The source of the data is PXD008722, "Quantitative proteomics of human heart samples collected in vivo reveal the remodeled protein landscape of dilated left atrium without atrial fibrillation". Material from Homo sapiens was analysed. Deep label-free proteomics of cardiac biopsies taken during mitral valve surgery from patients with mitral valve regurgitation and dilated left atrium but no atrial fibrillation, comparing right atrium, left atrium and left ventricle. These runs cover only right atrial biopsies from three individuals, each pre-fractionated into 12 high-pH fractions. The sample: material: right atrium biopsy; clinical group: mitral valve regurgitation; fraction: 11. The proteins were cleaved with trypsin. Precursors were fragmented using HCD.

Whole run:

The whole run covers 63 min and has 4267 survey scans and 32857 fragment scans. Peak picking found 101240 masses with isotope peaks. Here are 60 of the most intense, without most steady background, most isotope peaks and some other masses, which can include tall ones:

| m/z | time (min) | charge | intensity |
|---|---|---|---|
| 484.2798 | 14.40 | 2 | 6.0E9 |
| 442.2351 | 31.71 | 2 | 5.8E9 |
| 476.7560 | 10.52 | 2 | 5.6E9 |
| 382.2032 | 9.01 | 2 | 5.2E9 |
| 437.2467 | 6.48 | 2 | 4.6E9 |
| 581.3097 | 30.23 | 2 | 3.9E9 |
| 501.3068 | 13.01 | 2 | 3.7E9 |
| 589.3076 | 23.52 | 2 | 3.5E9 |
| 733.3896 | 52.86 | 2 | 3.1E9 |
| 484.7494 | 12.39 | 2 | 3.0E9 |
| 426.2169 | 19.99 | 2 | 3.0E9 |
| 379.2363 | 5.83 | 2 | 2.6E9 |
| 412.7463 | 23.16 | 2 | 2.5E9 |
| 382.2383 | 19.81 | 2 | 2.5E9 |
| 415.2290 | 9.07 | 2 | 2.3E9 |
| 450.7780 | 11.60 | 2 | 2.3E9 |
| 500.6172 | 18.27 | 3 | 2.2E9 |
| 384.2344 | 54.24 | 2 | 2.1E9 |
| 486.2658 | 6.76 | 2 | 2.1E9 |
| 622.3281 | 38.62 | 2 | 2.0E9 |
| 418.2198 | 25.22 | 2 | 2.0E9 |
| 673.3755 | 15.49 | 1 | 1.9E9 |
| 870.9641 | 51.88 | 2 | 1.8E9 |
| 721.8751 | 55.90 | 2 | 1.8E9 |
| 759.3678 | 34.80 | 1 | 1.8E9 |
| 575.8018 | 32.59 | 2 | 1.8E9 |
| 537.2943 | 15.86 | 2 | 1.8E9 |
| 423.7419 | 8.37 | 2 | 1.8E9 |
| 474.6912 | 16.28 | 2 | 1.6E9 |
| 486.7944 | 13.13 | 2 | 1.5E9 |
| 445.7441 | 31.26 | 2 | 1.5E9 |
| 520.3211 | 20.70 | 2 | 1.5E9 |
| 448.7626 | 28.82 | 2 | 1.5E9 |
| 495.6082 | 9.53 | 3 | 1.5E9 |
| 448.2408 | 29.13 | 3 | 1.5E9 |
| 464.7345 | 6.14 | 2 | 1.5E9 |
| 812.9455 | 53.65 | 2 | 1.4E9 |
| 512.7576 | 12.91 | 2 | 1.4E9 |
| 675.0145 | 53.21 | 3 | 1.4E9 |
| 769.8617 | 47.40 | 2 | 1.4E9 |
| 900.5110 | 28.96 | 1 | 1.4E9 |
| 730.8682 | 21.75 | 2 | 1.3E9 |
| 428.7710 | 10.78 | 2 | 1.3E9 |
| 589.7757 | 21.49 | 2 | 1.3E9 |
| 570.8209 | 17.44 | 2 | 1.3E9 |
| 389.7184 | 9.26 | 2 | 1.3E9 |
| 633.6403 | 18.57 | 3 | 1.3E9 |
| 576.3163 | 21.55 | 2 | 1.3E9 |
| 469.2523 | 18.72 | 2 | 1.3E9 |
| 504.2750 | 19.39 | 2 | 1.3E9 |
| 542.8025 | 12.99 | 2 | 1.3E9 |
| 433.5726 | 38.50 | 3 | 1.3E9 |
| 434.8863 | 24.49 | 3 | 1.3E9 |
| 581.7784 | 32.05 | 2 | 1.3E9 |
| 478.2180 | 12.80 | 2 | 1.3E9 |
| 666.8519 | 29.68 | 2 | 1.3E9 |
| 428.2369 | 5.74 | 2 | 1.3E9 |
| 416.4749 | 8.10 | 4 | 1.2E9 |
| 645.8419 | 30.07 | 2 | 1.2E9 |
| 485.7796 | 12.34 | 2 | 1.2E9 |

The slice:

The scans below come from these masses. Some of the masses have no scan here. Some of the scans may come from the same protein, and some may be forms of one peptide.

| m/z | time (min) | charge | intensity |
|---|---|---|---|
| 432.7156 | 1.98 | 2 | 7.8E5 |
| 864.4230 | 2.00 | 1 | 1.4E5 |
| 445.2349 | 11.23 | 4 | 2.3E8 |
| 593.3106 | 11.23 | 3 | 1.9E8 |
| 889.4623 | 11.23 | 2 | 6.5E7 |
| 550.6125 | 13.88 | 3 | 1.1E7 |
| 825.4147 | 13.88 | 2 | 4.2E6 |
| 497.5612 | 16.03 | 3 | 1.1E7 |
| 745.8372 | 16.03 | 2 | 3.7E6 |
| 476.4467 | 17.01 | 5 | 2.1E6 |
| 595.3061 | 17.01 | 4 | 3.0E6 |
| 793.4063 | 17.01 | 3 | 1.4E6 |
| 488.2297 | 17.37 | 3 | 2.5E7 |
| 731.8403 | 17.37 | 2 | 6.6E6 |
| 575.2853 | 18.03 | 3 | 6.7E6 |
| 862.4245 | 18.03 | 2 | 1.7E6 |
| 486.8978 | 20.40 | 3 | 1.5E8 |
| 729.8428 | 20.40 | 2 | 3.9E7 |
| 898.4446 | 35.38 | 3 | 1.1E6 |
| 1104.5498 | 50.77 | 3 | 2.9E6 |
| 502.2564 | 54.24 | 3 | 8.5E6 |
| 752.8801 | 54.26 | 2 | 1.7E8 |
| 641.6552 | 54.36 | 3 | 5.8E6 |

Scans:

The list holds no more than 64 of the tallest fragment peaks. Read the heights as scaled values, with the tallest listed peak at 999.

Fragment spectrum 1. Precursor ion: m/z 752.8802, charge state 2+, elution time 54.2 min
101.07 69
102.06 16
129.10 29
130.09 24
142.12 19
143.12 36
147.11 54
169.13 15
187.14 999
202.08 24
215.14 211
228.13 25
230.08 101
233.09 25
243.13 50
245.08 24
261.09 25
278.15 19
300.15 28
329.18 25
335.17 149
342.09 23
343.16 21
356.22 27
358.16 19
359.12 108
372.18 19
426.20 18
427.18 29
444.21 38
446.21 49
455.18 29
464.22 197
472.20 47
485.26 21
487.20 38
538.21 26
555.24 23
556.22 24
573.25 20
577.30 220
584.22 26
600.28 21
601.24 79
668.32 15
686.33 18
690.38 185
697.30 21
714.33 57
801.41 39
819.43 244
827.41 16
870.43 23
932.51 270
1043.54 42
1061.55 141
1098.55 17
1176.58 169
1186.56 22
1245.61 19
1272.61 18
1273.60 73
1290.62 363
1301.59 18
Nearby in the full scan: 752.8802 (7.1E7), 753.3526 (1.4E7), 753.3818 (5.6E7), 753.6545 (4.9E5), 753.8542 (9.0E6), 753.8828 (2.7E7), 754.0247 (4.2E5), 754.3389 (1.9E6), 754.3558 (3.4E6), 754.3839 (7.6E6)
Best candidate: TLNDELEIIEGMK, high
Peak assignments:
101.07 69 n/a
102.06 16 imm. E
129.10 29 y1-H2O
130.09 24 y1-NH3
142.12 19 n/a
143.12 36 n/a
147.11 54 y1
169.13 15 n/a
187.14 999 a2
202.08 24 ND-CO internal
215.14 211 b2
228.13 25 LN internal
230.08 101 ND internal
233.09 25 n/a
243.13 50 EL internal
245.08 24 DE internal
261.09 25 n/a
278.15 19 y2
300.15 28 IEG internal
329.18 25 b3
335.17 149 y3
342.09 23 n/a
343.16 21 LND internal
356.22 27 LEI internal
358.16 19 DEL internal
359.12 108 NDE internal
372.18 19 ELE internal
426.20 18 b4-H2O
427.18 29 b4-NH3
444.21 38 b4
446.21 49 y4-H2O
455.18 29 n/a
464.22 197 y4
472.20 47 LNDE internal
485.26 21 ELEI internal
487.20 38 DELE internal
538.21 26 n/a
555.24 23 b5-H2O
556.22 24 b5-NH3
573.25 20 b5
577.30 220 y5
584.22 26 n/a
600.28 21 n/a
601.24 79 n/a
668.32 15 b6-H2O
686.33 18 b6
690.38 185 y6
697.30 21 n/a
714.33 57 n/a
801.41 39 y7-H2O
819.43 244 y7
827.41 16 n/a
870.43 23 n/a
932.51 270 y8
1043.54 42 y9-H2O
1061.55 141 y9
1098.55 17 n/a
1176.58 169 y10
1186.56 22 n/a
1245.61 19 n/a
1272.61 18 y11-H2O
1273.60 73 y11-NH3
1290.62 363 y11
1301.59 18 n/a

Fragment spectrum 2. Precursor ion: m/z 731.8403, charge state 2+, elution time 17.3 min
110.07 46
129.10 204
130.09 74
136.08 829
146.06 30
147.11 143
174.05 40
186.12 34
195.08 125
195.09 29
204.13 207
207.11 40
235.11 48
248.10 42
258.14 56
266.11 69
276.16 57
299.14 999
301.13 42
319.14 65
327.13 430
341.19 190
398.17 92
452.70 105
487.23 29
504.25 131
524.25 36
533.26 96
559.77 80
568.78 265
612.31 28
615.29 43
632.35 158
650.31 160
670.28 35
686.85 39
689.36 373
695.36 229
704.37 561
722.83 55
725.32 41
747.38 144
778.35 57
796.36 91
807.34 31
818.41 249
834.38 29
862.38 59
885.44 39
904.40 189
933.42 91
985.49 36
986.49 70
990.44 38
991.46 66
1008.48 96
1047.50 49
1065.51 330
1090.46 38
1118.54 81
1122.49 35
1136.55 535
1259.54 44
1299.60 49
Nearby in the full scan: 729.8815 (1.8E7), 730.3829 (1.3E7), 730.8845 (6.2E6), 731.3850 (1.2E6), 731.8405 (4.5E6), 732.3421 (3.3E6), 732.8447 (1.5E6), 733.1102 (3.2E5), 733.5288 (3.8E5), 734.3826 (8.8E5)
Best candidate: YYAGW[Trp->Kynurenin]ADKYHGK, fairly high
Peak assignments:
110.07 46 imm. H
129.10 204 y1-H2O
130.09 74 y1-NH3
136.08 829 imm. Y
146.06 30 n/a
147.11 143 y1
174.05 40 n/a
186.12 34 y2-H2O
195.08 125 n/a
195.09 29 HG internal
204.13 207 y2
207.11 40 YA-CO internal
235.11 48 YA internal
248.10 42 GW[Trp->Kynurenin] internal
258.14 56 n/a
266.11 69 n/a
276.16 57 n/a
299.14 999 a2
301.13 42 YH internal
319.14 65 AGW[Trp->Kynurenin] internal
327.13 430 b2
341.19 190 y3
398.17 92 b3
452.70 105 n/a
487.23 29 y4-NH3
504.25 131 y4
524.25 36 y9-H2O 2+
533.26 96 y9 2+
559.77 80 y10-H2O 2+
568.78 265 y10 2+
612.31 28 n/a
615.29 43 n/a
632.35 158 y5
650.31 160 y11 2+
670.28 35 n/a
686.85 39 n/a
689.36 373 n/a
695.36 229 n/a
704.37 561 n/a
722.83 55 precursor-H2O 2+
725.32 41 n/a
747.38 144 y6
778.35 57 n/a
796.36 91 n/a
807.34 31 n/a
818.41 249 y7
834.38 29 n/a
862.38 59 n/a
885.44 39 n/a
904.40 189 n/a
933.42 91 n/a
985.49 36 n/a
986.49 70 n/a
990.44 38 n/a
991.46 66 y8-NH3
1008.48 96 y8
1047.50 49 y9-H2O
1065.51 330 y9
1090.46 38 n/a
1118.54 81 y10-H2O
1122.49 35 b9
1136.55 535 y10
1259.54 44 b10
1299.60 49 y11

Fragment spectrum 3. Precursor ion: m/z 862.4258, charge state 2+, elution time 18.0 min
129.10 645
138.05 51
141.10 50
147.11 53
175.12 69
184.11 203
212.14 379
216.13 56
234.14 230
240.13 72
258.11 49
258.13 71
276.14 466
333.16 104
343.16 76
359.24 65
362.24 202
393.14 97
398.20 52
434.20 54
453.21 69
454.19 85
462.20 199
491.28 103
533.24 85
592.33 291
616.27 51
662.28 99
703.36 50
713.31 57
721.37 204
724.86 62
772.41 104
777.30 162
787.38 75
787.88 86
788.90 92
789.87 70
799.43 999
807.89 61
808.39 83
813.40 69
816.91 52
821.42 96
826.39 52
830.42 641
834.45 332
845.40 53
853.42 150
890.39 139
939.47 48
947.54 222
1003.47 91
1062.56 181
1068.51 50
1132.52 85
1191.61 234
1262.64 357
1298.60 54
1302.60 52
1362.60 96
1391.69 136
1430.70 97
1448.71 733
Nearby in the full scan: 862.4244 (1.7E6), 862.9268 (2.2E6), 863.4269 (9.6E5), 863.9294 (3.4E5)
Best candidate: M[Oxidation]KGEAEDILETEKSK, high
Peak assignments:
129.10 645 y1-H2O
138.05 51 n/a
141.10 50 n/a
147.11 53 y1
175.12 69 n/a
184.11 203 n/a
212.14 379 b2-CH4SO
216.13 56 y2-H2O
234.14 230 y2
240.13 72 n/a
258.11 49 GEA internal
258.13 71 b2-H2O
276.14 466 b2
333.16 104 b3
343.16 76 n/a
359.24 65 n/a
362.24 202 y3
393.14 97 n/a
398.20 52 b4-CH4SO
434.20 54 a4
453.21 69 n/a
454.19 85 n/a
462.20 199 b4
491.28 103 y4
533.24 85 b5
592.33 291 y5
616.27 51 n/a
662.28 99 b6
703.36 50 y6-H2O
713.31 57 b7-CH4SO
721.37 204 y6
724.86 62 y13 2+
772.41 104 n/a
777.30 162 b7
787.38 75 n/a
787.88 86 n/a
788.90 92 y14 2+
789.87 70 n/a
799.43 999 n/a
807.89 61 n/a
808.39 83 n/a
813.40 69 n/a
816.91 52 n/a
821.42 96 n/a
826.39 52 b8-CH4SO
830.42 641 precursor-CH4SO 2+
834.45 332 y7
845.40 53 n/a
853.42 150 precursor-H2O 2+
890.39 139 b8
939.47 48 b9-CH4SO
947.54 222 y8
1003.47 91 b9
1062.56 181 y9
1068.51 50 b10-CH4SO
1132.52 85 b10
1191.61 234 y10
1262.64 357 y11
1298.60 54 b12-CH4SO
1302.60 52 n/a
1362.60 96 b12
1391.69 136 y12
1430.70 97 y13-H2O
1448.71 733 y13

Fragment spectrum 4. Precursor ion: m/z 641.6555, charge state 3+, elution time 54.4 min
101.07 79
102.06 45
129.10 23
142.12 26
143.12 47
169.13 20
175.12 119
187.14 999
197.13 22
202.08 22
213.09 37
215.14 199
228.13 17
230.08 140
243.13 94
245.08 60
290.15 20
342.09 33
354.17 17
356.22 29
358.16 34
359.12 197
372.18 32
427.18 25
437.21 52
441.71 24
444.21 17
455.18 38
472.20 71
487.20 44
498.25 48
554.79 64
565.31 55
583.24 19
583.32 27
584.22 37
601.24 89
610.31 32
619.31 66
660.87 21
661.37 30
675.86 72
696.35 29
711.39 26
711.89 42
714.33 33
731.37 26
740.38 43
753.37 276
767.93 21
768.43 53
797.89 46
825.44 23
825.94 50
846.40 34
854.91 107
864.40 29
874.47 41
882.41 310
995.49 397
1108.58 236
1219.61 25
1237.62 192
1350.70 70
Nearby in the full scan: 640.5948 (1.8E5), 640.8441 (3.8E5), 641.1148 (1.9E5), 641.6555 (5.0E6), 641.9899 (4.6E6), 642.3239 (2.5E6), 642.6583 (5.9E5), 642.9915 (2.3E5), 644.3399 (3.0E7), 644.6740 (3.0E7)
Compared with scan 1, this peptide measures about 418.20 Da heavier. Recurring here: that scan's b2 and b4. Moved by the same mass: scan 1's y1 to 565.31 (y4 here), y2 to 696.35 (y5 here), y3 to 753.37 (y6 here), y4 to 882.41 (y7 here), y5 to 995.49 (y8 here).
Best candidate: TLNDELEIIEGMKFDR, high
Peak assignments:
101.07 79 n/a
102.06 45 imm. E
129.10 23 n/a
142.12 26 n/a
143.12 47 n/a
169.13 20 n/a
175.12 119 y1
187.14 999 a2
197.13 22 b2-H2O
202.08 22 ND-CO internal
213.09 37 n/a
215.14 199 b2
228.13 17 LN internal
230.08 140 ND internal
243.13 94 EL internal
245.08 60 DE internal
290.15 20 y2
342.09 33 n/a
354.17 17 ELE-H2O internal
356.22 29 LEI internal
358.16 34 DEL internal
359.12 197 NDE internal
372.18 32 ELE internal
427.18 25 b4-NH3
437.21 52 y3
441.71 24 y7 2+
444.21 17 b4
455.18 38 n/a
472.20 71 LNDE internal
487.20 44 DELE internal
498.25 48 y8 2+
554.79 64 y9 2+
565.31 55 y4
583.24 19 n/a
583.32 27 n/a
584.22 37 n/a
601.24 89 n/a
610.31 32 y10-H2O 2+
619.31 66 y10 2+
660.87 21 n/a
661.37 30 n/a
675.86 72 y11 2+
696.35 29 y5
711.39 26 n/a
711.89 42 n/a
714.33 33 n/a
731.37 26 y12-H2O 2+
740.38 43 y12 2+
753.37 276 y6
767.93 21 n/a
768.43 53 n/a
797.89 46 y13 2+
825.44 23 n/a
825.94 50 n/a
846.40 34 y14-NH3 2+
854.91 107 y14 2+
864.40 29 y7-H2O
874.47 41 n/a
882.41 310 y7
995.49 397 y8
1108.58 236 y9
1219.61 25 y10-H2O
1237.62 192 y10
1350.70 70 y11

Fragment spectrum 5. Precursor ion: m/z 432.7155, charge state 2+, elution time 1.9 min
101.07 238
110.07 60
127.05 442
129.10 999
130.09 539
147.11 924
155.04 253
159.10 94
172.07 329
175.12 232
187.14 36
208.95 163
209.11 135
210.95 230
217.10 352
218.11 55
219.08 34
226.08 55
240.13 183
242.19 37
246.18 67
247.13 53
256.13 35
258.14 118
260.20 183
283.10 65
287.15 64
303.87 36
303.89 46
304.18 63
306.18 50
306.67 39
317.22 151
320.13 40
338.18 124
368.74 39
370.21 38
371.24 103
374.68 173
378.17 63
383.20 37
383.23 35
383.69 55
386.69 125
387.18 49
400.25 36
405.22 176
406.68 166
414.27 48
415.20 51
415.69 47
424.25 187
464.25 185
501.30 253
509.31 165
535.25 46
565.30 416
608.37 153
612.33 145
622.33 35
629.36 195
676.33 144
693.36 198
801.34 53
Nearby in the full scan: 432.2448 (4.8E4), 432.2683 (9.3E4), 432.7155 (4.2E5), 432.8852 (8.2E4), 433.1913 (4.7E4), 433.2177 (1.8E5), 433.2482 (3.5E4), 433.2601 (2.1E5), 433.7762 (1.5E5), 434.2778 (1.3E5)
Best candidate: GNQTM[Oxidation]AVK, high
Peak assignments:
101.07 238 imm. Q
110.07 60 n/a
127.05 442 n/a
129.10 999 y1-H2O
130.09 539 y1-NH3
147.11 924 y1
155.04 253 b2-NH3
159.10 94 n/a
172.07 329 b2
175.12 232 n/a
187.14 36 n/a
208.95 163 n/a
209.11 135 n/a
210.95 230 n/a
217.10 352 n/a
218.11 55 n/a
219.08 34 n/a
226.08 55 n/a
240.13 183 n/a
242.19 37 n/a
246.18 67 y2
247.13 53 n/a
256.13 35 n/a
258.14 118 n/a
260.20 183 n/a
283.10 65 b3-NH3
287.15 64 n/a
303.87 36 n/a
303.89 46 n/a
304.18 63 n/a
306.18 50 n/a
306.67 39 n/a
317.22 151 y3
320.13 40 TM[Oxidation]A internal
338.18 124 y6-H2O 2+
368.74 39 n/a
370.21 38 n/a
371.24 103 n/a
374.68 173 n/a
378.17 63 n/a
383.20 37 n/a
383.23 35 n/a
383.69 55 n/a
386.69 125 n/a
387.18 49 n/a
400.25 36 y4-CH4SO
405.22 176 n/a
406.68 166 n/a
414.27 48 n/a
415.20 51 n/a
415.69 47 n/a
424.25 187 n/a
464.25 185 y4
501.30 253 y5-CH4SO
509.31 165 n/a
535.25 46 n/a
565.30 416 y5
608.37 153 n/a
612.33 145 n/a
622.33 35 n/a
629.36 195 y6-CH4SO
676.33 144 y6-NH3
693.36 198 y6
801.34 53 n/a

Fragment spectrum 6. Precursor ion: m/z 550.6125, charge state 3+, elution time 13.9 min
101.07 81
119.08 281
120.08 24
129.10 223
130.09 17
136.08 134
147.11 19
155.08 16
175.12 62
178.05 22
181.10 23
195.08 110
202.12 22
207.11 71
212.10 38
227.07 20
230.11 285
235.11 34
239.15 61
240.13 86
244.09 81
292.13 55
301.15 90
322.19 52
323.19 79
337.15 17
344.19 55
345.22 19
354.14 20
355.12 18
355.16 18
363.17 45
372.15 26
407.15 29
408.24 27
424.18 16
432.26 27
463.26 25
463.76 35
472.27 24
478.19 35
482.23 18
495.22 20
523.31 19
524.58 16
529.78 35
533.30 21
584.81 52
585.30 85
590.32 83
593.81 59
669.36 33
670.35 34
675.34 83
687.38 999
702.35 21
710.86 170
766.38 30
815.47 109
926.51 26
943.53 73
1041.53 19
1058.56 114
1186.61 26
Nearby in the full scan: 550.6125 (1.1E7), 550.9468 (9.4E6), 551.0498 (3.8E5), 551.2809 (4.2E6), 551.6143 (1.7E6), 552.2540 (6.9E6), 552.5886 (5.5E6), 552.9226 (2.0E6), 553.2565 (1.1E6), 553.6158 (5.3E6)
Best candidate: TQAYQDQKPGTSGLR, high
Peak assignments:
101.07 81 imm. Q
119.08 281 n/a
120.08 24 n/a
129.10 223 n/a
130.09 17 n/a
136.08 134 imm. Y
147.11 19 n/a
155.08 16 PG internal
175.12 62 y1
178.05 22 n/a
181.10 23 n/a
195.08 110 n/a
202.12 22 a2
207.11 71 AY-CO internal
212.10 38 b2-H2O
227.07 20 n/a
230.11 285 b2
235.11 34 AY internal
239.15 61 n/a
240.13 86 n/a
244.09 81 QD internal
292.13 55 YQ internal
301.15 90 b3
322.19 52 n/a
323.19 79 n/a
337.15 17 n/a
344.19 55 y7 2+
345.22 19 y3
354.14 20 n/a
355.12 18 n/a
355.16 18 n/a
363.17 45 QAY internal
372.15 26 QDQ internal
407.15 29 YQD internal
408.24 27 y8 2+
424.18 16 n/a
432.26 27 y4
463.26 25 y9-H2O 2+
463.76 35 y9-NH3 2+
472.27 24 y9 2+
478.19 35 AYQD internal
482.23 18 b8 2+
495.22 20 n/a
523.31 19 n/a
524.58 16 n/a
529.78 35 y10 2+
533.30 21 y5
584.81 52 y11-H2O 2+
585.30 85 y11-NH3 2+
590.32 83 y6
593.81 59 y11 2+
669.36 33 y7-H2O
670.35 34 y7-NH3
675.34 83 y12 2+
687.38 999 y7
702.35 21 y13-NH3 2+
710.86 170 y13 2+
766.38 30 y14-NH3 2+
815.47 109 y8
926.51 26 y9-NH3
943.53 73 y9
1041.53 19 y10-NH3
1058.56 114 y10
1186.61 26 y11

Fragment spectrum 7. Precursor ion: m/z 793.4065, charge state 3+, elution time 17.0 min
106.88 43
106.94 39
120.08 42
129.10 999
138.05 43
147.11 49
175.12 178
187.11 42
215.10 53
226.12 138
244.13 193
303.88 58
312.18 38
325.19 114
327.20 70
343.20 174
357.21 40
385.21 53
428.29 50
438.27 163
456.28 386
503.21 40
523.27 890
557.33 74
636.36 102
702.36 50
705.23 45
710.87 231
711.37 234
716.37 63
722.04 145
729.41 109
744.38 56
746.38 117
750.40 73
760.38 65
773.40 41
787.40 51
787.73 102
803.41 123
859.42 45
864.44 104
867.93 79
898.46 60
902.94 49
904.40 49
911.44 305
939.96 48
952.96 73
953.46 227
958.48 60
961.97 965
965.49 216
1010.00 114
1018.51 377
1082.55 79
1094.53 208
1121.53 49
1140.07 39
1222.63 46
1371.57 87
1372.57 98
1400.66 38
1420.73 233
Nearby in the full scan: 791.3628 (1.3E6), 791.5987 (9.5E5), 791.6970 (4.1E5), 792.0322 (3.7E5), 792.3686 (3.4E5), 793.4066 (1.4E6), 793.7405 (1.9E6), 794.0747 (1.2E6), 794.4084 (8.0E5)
Best candidate: VDKITSENAPTKETNNIPNHR, high
Peak assignments:
106.88 43 n/a
106.94 39 n/a
120.08 42 n/a
129.10 999 n/a
138.05 43 n/a
147.11 49 n/a
175.12 178 y1
187.11 42 a2
215.10 53 b2
226.12 138 n/a
244.13 193 DK internal
303.88 58 n/a
312.18 38 y2
325.19 114 b3-H2O
327.20 70 PTK internal
343.20 174 b3
357.21 40 DKI internal
385.21 53 n/a
428.29 50 a4
438.27 163 b4-H2O
456.28 386 b4
503.21 40 n/a
523.27 890 y4
557.33 74 b5
636.36 102 y5
702.36 50 y12-NH3 2+
705.23 45 n/a
710.87 231 y12 2+
711.37 234 y12 2+ 13C
716.37 63 n/a
722.04 145 y19 3+
729.41 109 n/a
744.38 56 n/a
746.38 117 y13 2+
750.40 73 y6
760.38 65 y20 3+
773.40 41 b7
787.40 51 precursor-H2O 3+
787.73 102 precursor-NH3 3+
803.41 123 y14 2+
859.42 45 n/a
864.44 104 y7
867.93 79 y15 2+
898.46 60 n/a
902.94 49 y16-NH3 2+
904.40 49 n/a
911.44 305 y16 2+
939.96 48 n/a
952.96 73 y17-H2O 2+
953.46 227 y17-NH3 2+
958.48 60 b9
961.97 965 y17 2+
965.49 216 y8
1010.00 114 y18-NH3 2+
1018.51 377 y18 2+
1082.55 79 y19 2+
1094.53 208 y9
1121.53 49 n/a
1140.07 39 y20 2+
1222.63 46 y10
1371.57 87 n/a
1372.57 98 n/a
1400.66 38 n/a
1420.73 233 y12

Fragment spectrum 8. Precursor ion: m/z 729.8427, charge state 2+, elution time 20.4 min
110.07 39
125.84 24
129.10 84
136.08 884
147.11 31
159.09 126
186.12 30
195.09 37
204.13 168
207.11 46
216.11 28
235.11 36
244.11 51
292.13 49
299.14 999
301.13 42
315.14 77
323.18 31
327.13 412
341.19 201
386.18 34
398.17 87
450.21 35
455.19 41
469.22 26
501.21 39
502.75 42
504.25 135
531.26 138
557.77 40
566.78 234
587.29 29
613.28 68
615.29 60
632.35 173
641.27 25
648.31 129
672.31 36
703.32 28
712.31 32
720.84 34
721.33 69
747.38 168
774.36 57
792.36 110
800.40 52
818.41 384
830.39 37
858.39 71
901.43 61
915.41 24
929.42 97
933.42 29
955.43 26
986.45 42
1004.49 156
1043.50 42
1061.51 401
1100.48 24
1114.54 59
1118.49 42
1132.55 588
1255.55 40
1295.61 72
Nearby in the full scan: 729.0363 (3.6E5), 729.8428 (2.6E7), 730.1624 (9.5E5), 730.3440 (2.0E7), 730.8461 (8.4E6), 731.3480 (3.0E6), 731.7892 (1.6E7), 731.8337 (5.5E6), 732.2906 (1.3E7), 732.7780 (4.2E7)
Relative to scan 2, the neutral mass is about 4.00 Da lighter. The peaks in common include that scan's b3, y1, y2, y3, y4, y5, y6 and y7. Shifted by that mass, divided by the ion's charge: that scan's b9 to 1118.49, b10 to 1255.55, y8 to 1004.49, y9 to 1061.51, y9 2+ to 531.26.
Best candidate: YYAGWADKYHGK, high
Peak assignments:
110.07 39 imm. H
125.84 24 n/a
129.10 84 y1-H2O
136.08 884 imm. Y
147.11 31 y1
159.09 126 imm. W
186.12 30 y2-H2O
195.09 37 HG internal
204.13 168 y2
207.11 46 YA-CO internal
216.11 28 GW-CO internal
235.11 36 YA internal
244.11 51 GW internal
292.13 49 YAG internal
299.14 999 a2
301.13 42 YH internal
315.14 77 AGW internal
323.18 31 y3-H2O
327.13 412 b2
341.19 201 y3
386.18 34 AGWA internal
398.17 87 b3
450.21 35 n/a
455.19 41 b4
469.22 26 n/a
501.21 39 n/a
502.75 42 y8 2+
504.25 135 y4
531.26 138 y9 2+
557.77 40 y10-H2O 2+
566.78 234 y10 2+
587.29 29 n/a
613.28 68 a5
615.29 60 n/a
632.35 173 y5
641.27 25 b5
648.31 129 y11 2+
672.31 36 n/a
703.32 28 n/a
712.31 32 b6
720.84 34 precursor-H2O 2+
721.33 69 precursor-NH3 2+
747.38 168 y6
774.36 57 n/a
792.36 110 n/a
800.40 52 y7-H2O
818.41 384 y7
830.39 37 n/a
858.39 71 n/a
901.43 61 n/a
915.41 24 n/a
929.42 97 n/a
933.42 29 n/a
955.43 26 b8
986.45 42 n/a
1004.49 156 y8
1043.50 42 y9-H2O
1061.51 401 y9
1100.48 24 b9-H2O
1114.54 59 y10-H2O
1118.49 42 b9
1132.55 588 y10
1255.55 40 b10
1295.61 72 y11

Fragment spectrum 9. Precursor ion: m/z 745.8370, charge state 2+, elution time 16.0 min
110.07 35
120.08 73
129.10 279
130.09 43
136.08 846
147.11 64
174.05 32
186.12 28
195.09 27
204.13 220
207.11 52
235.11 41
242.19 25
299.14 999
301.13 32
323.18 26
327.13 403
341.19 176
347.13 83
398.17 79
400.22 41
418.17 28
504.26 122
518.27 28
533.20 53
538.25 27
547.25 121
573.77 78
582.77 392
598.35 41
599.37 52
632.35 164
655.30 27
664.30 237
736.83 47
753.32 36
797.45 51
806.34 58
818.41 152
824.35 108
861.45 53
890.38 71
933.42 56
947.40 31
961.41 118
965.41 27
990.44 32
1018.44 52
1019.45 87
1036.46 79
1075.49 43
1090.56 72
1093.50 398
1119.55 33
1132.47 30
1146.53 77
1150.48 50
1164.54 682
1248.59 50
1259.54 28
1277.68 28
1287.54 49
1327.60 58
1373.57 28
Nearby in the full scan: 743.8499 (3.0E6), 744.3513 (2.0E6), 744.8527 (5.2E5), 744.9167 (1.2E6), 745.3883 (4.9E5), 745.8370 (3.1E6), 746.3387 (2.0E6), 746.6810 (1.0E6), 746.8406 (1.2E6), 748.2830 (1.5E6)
Relative to scan 8, this peptide measures about 31.99 Da heavier. Recurring here: scan 8's b2, b3, y1, y2, y3, y4, y5 and y7. Shifted by that mass, divided by the ion's charge: scan 8's b9 to 1150.48, b10 to 1287.54, y9 to 1093.50, y9 2+ to 547.25, y10 to 1164.54.
Best candidate: YYAGW[Dioxidation]ADKYHGK, fairly high
Peak assignments:
110.07 35 imm. H
120.08 73 n/a
129.10 279 y1-H2O
130.09 43 y1-NH3
136.08 846 imm. Y
147.11 64 y1
174.05 32 n/a
186.12 28 y2-H2O
195.09 27 HG internal
204.13 220 y2
207.11 52 YA-CO internal
235.11 41 YA internal
242.19 25 n/a
299.14 999 a2
301.13 32 YH internal
323.18 26 y3-H2O
327.13 403 b2
341.19 176 y3
347.13 83 AGW[Dioxidation] internal
398.17 79 b3
400.22 41 n/a
418.17 28 AGW[Dioxidation]A internal
504.26 122 y4
518.27 28 n/a
533.20 53 n/a
538.25 27 y9-H2O 2+
547.25 121 y9 2+
573.77 78 y10-H2O 2+
582.77 392 y10 2+
598.35 41 n/a
599.37 52 n/a
632.35 164 y5
655.30 27 y11-H2O 2+
664.30 237 y11 2+
736.83 47 precursor-H2O 2+
753.32 36 n/a
797.45 51 n/a
806.34 58 n/a
818.41 152 y7
824.35 108 n/a
861.45 53 n/a
890.38 71 n/a
933.42 56 n/a
947.40 31 n/a
961.41 118 n/a
965.41 27 n/a
990.44 32 n/a
1018.44 52 n/a
1019.45 87 y8-NH3
1036.46 79 n/a
1075.49 43 y9-H2O
1090.56 72 n/a
1093.50 398 y9
1119.55 33 n/a
1132.47 30 b9-H2O
1146.53 77 y10-H2O
1150.48 50 b9
1164.54 682 y10
1248.59 50 n/a
1259.54 28 a10
1277.68 28 n/a
1287.54 49 b10
1327.60 58 y11
1373.57 28 n/a

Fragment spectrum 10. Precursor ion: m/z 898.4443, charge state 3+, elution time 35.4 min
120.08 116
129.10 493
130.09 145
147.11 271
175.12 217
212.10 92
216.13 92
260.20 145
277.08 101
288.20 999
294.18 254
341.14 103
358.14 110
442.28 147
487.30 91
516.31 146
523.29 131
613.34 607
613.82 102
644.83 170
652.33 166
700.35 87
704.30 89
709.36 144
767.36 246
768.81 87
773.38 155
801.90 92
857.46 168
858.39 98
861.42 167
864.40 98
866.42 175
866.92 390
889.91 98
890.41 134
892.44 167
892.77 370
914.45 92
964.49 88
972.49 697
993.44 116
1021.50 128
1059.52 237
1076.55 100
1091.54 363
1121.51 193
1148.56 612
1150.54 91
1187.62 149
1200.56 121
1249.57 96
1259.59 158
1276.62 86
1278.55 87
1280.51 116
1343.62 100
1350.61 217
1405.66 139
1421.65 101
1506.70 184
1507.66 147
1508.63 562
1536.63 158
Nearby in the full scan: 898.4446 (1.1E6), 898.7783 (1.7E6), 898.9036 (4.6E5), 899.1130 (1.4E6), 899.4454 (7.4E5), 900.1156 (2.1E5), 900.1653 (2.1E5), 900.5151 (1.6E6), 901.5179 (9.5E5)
Best candidate: SRVVGNPFDSKTEQGPQVDETQFK, high
Peak assignments:
120.08 116 imm. F
129.10 493 y1-H2O
130.09 145 y1-NH3
147.11 271 y1
175.12 217 n/a
212.10 92 NP internal
216.13 92 SK internal
260.20 145 n/a
277.08 101 n/a
288.20 999 n/a
294.18 254 y2
341.14 103 n/a
358.14 110 n/a
442.28 147 b4
487.30 91 n/a
516.31 146 n/a
523.29 131 y4
613.34 607 b6
613.82 102 n/a
644.83 170 b12 2+
652.33 166 y5
700.35 87 b13-H2O 2+
704.30 89 n/a
709.36 144 b13 2+
767.36 246 y6
768.81 87 n/a
773.38 155 b14 2+
801.90 92 b15 2+
857.46 168 b8
858.39 98 n/a
861.42 167 y15 2+
864.40 98 n/a
866.42 175 y7
866.92 390 n/a
889.91 98 n/a
890.41 134 n/a
892.44 167 precursor-H2O 3+
892.77 370 precursor-NH3 3+
914.45 92 b17 2+
964.49 88 n/a
972.49 697 b9
993.44 116 n/a
1021.50 128 b19 2+
1059.52 237 b10
1076.55 100 n/a
1091.54 363 y9
1121.51 193 n/a
1148.56 612 y10
1150.54 91 n/a
1187.62 149 b11
1200.56 121 b22 2+
1249.57 96 n/a
1259.59 158 y11-NH3
1276.62 86 y11
1278.55 87 n/a
1280.51 116 n/a
1343.62 100 n/a
1350.61 217 n/a
1405.66 139 y12
1421.65 101 n/a
1506.70 184 y13
1507.66 147 n/a
1508.63 562 n/a
1536.63 158 n/a
Looks chimeric with: EM[Oxidation]VATQQEMMDAQLR (2+), giving y1 175.12 | b2 277.08 | y2 288.20 | y4 487.30 | y7 864.40 | y8 993.44 | y9 1121.51 | y10 1249.57 | y11 1350.61 | y12 1421.65

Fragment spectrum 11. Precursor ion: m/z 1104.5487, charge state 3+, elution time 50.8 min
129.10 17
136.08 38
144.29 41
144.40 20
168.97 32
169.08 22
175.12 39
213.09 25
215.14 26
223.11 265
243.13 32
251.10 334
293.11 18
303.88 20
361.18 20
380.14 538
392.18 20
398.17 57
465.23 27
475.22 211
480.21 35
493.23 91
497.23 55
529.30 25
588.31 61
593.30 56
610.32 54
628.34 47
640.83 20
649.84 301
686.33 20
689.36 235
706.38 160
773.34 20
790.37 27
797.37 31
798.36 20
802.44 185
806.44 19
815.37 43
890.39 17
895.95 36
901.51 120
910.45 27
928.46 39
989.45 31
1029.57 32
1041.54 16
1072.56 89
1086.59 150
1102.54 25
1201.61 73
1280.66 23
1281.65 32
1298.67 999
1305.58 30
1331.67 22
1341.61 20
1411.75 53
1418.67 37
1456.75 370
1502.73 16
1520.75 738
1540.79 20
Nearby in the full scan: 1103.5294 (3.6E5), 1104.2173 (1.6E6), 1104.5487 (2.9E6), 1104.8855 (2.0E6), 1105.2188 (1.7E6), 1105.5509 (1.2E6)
Best candidate: TLNDELEIIEGM[Oxidation]KFDRGYISPYFINTSK as its M+2 isotope, low
Peak assignments:
129.10 17 y1-H2O
136.08 38 imm. Y
144.29 41 n/a
144.40 20 n/a
168.97 32 n/a
169.08 22 n/a
175.12 39 n/a
213.09 25 n/a
215.14 26 b2
223.11 265 n/a
243.13 32 n/a
251.10 334 n/a
293.11 18 n/a
303.88 20 n/a
361.18 20 n/a
380.14 538 n/a
392.18 20 n/a
398.17 57 n/a
465.23 27 n/a
475.22 211 n/a
480.21 35 n/a
493.23 91 n/a
497.23 55 n/a
529.30 25 n/a
588.31 61 n/a
593.30 56 n/a
610.32 54 n/a
628.34 47 n/a
640.83 20 n/a
649.84 301 n/a
686.33 20 b6
689.36 235 n/a
706.38 160 n/a
773.34 20 n/a
790.37 27 n/a
797.37 31 b7-H2O
798.36 20 b7-NH3
802.44 185 n/a
806.44 19 n/a
815.37 43 b7
890.39 17 n/a
895.95 36 y15-NH3 2+
901.51 120 n/a
910.45 27 b8-H2O
928.46 39 b8
989.45 31 n/a
1029.57 32 n/a
1041.54 16 b9
1072.56 89 n/a
1086.59 150 n/a
1102.54 25 n/a
1201.61 73 n/a
1280.66 23 n/a
1281.65 32 n/a
1298.67 999 n/a
1305.58 30 n/a
1331.67 22 n/a
1341.61 20 n/a
1411.75 53 n/a
1418.67 37 n/a
1456.75 370 n/a
1502.73 16 b13
1520.75 738 n/a
1540.79 20 n/a

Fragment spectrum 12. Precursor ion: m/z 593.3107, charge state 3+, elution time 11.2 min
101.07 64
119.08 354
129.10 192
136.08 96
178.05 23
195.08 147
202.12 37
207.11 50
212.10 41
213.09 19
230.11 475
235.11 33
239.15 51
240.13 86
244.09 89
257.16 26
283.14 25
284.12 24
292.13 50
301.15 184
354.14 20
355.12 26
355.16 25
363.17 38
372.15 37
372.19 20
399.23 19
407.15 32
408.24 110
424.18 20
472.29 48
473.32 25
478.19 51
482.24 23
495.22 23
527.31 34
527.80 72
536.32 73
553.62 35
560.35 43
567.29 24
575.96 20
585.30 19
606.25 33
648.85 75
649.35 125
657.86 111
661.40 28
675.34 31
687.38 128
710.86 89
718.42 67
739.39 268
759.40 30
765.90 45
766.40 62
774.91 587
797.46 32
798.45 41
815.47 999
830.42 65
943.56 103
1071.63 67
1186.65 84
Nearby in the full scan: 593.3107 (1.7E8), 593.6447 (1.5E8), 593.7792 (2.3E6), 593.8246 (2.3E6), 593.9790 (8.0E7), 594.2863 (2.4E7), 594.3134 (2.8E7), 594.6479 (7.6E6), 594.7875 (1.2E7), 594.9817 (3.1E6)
Relative to scan 6, the neutral mass is about 128.09 Da heavier. Shared peaks include scan 6's b2 and b3. Moved by the same mass: that scan's y3 to 473.32 (y4 here), y4 to 560.35 (y5 here), y5 to 661.40 (y6 here), y6 to 718.42 (y7 here), y7 to 815.47 (y8 here).
Best candidate: TQAYQDQKPGTSGLRK, high
Peak assignments:
101.07 64 imm. Q
119.08 354 n/a
129.10 192 y1-H2O
136.08 96 imm. Y
178.05 23 n/a
195.08 147 n/a
202.12 37 a2
207.11 50 AY-CO internal
212.10 41 b2-H2O
213.09 19 b2-NH3
230.11 475 b2
235.11 33 AY internal
239.15 51 n/a
240.13 86 n/a
244.09 89 QD internal
257.16 26 QK internal
283.14 25 b3-H2O
284.12 24 b3-NH3
292.13 50 YQ internal
301.15 184 b3
354.14 20 n/a
355.12 26 n/a
355.16 25 n/a
363.17 38 QAY internal
372.15 37 QDQ internal
372.19 20 DQK internal
399.23 19 y8-H2O 2+
407.15 32 YQD internal
408.24 110 y8 2+
424.18 20 n/a
472.29 48 y9 2+
473.32 25 y4
478.19 51 AYQD internal
482.24 23 n/a
495.22 23 n/a
527.31 34 y10-H2O 2+
527.80 72 y10-NH3 2+
536.32 73 y10 2+
553.62 35 n/a
560.35 43 y5
567.29 24 n/a
575.96 20 n/a
585.30 19 n/a
606.25 33 n/a
648.85 75 y12-H2O 2+
649.35 125 y12-NH3 2+
657.86 111 y12 2+
661.40 28 y6
675.34 31 n/a
687.38 128 n/a
710.86 89 n/a
718.42 67 y7
739.39 268 y13 2+
759.40 30 n/a
765.90 45 y14-H2O 2+
766.40 62 y14-NH3 2+
774.91 587 y14 2+
797.46 32 y8-H2O
798.45 41 y8-NH3
815.47 999 y8
830.42 65 y15-NH3 2+
943.56 103 y9
1071.63 67 y10
1186.65 84 y11

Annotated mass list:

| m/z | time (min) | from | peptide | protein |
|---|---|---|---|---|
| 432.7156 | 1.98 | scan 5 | GNQTM[Oxidation]AVK | PLEKHA5 |
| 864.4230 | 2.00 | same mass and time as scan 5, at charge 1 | GNQTM[Oxidation]AVK | PLEKHA5 |
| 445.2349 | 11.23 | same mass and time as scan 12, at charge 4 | TQAYQDQKPGTSGLRK | PGM1 |
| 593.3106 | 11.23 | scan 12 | TQAYQDQKPGTSGLRK | PGM1 |
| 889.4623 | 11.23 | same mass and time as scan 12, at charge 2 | TQAYQDQKPGTSGLRK | PGM1 |
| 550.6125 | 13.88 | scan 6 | TQAYQDQKPGTSGLR | PGM1 |
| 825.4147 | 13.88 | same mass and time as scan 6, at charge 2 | TQAYQDQKPGTSGLR | PGM1 |
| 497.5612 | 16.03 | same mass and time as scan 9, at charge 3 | YYAGW[Dioxidation]ADKYHGK | ALDH2 |
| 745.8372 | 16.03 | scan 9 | YYAGW[Dioxidation]ADKYHGK | ALDH2 |
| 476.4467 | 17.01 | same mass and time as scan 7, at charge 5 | VDKITSENAPTKETNNIPNHR | PLEKHA5 |
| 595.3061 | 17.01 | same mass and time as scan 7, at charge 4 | VDKITSENAPTKETNNIPNHR | PLEKHA5 |
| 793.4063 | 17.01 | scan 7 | VDKITSENAPTKETNNIPNHR | PLEKHA5 |
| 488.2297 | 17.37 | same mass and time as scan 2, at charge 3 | YYAGW[Trp->Kynurenin]ADKYHGK | ALDH2 |
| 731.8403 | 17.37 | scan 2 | YYAGW[Trp->Kynurenin]ADKYHGK | ALDH2 |
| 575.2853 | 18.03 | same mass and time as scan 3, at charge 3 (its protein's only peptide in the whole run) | M[Oxidation]KGEAEDILETEKSK | PLGRKT (rests on one peptide) |
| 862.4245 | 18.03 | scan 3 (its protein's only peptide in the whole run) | M[Oxidation]KGEAEDILETEKSK | PLGRKT (rests on one peptide) |
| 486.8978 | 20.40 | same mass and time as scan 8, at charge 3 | YYAGWADKYHGK | ALDH2 |
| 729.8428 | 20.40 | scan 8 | YYAGWADKYHGK | ALDH2 |
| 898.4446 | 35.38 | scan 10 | SRVVGNPFDSKTEQGPQVDETQFK | ALDH2 |
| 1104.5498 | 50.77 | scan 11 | TLNDELEIIEGM[Oxidation]KFDRGYISPYFINTSK as its M+2 isotope (uncertain) | HSPD1, if the peptide is right |
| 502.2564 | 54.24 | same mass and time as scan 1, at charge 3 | TLNDELEIIEGMK | HSPD1 |
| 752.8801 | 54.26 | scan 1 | TLNDELEIIEGMK | HSPD1 |
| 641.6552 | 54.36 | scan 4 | TLNDELEIIEGMKFDR | HSPD1 |

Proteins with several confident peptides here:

- Scans 1 and 4: 2 peptides of 60 kDa heat shock protein, mitochondrial (HSPD1, P10809). These scans cover residues 206-221 of its 573 residues. Scan 11 may belong here too.
- Scans 2, 8, 9 and 10: 2 peptides of Aldehyde dehydrogenase, mitochondrial (ALDH2, P05091). These scans cover residues 148-159 and 345-368 of its 517 residues.
- Scans 5 and 7: 2 peptides of Pleckstrin homology domain-containing family A member 5 (PLEKHA5, Q9HAU0). These scans cover residues 277-297 and 1080-1087 of its 1116 residues.
- Scans 6 and 12: 2 peptides of Phosphoglucomutase-1 (PGM1, P36871). These scans cover residues 9-24 of its 562 residues.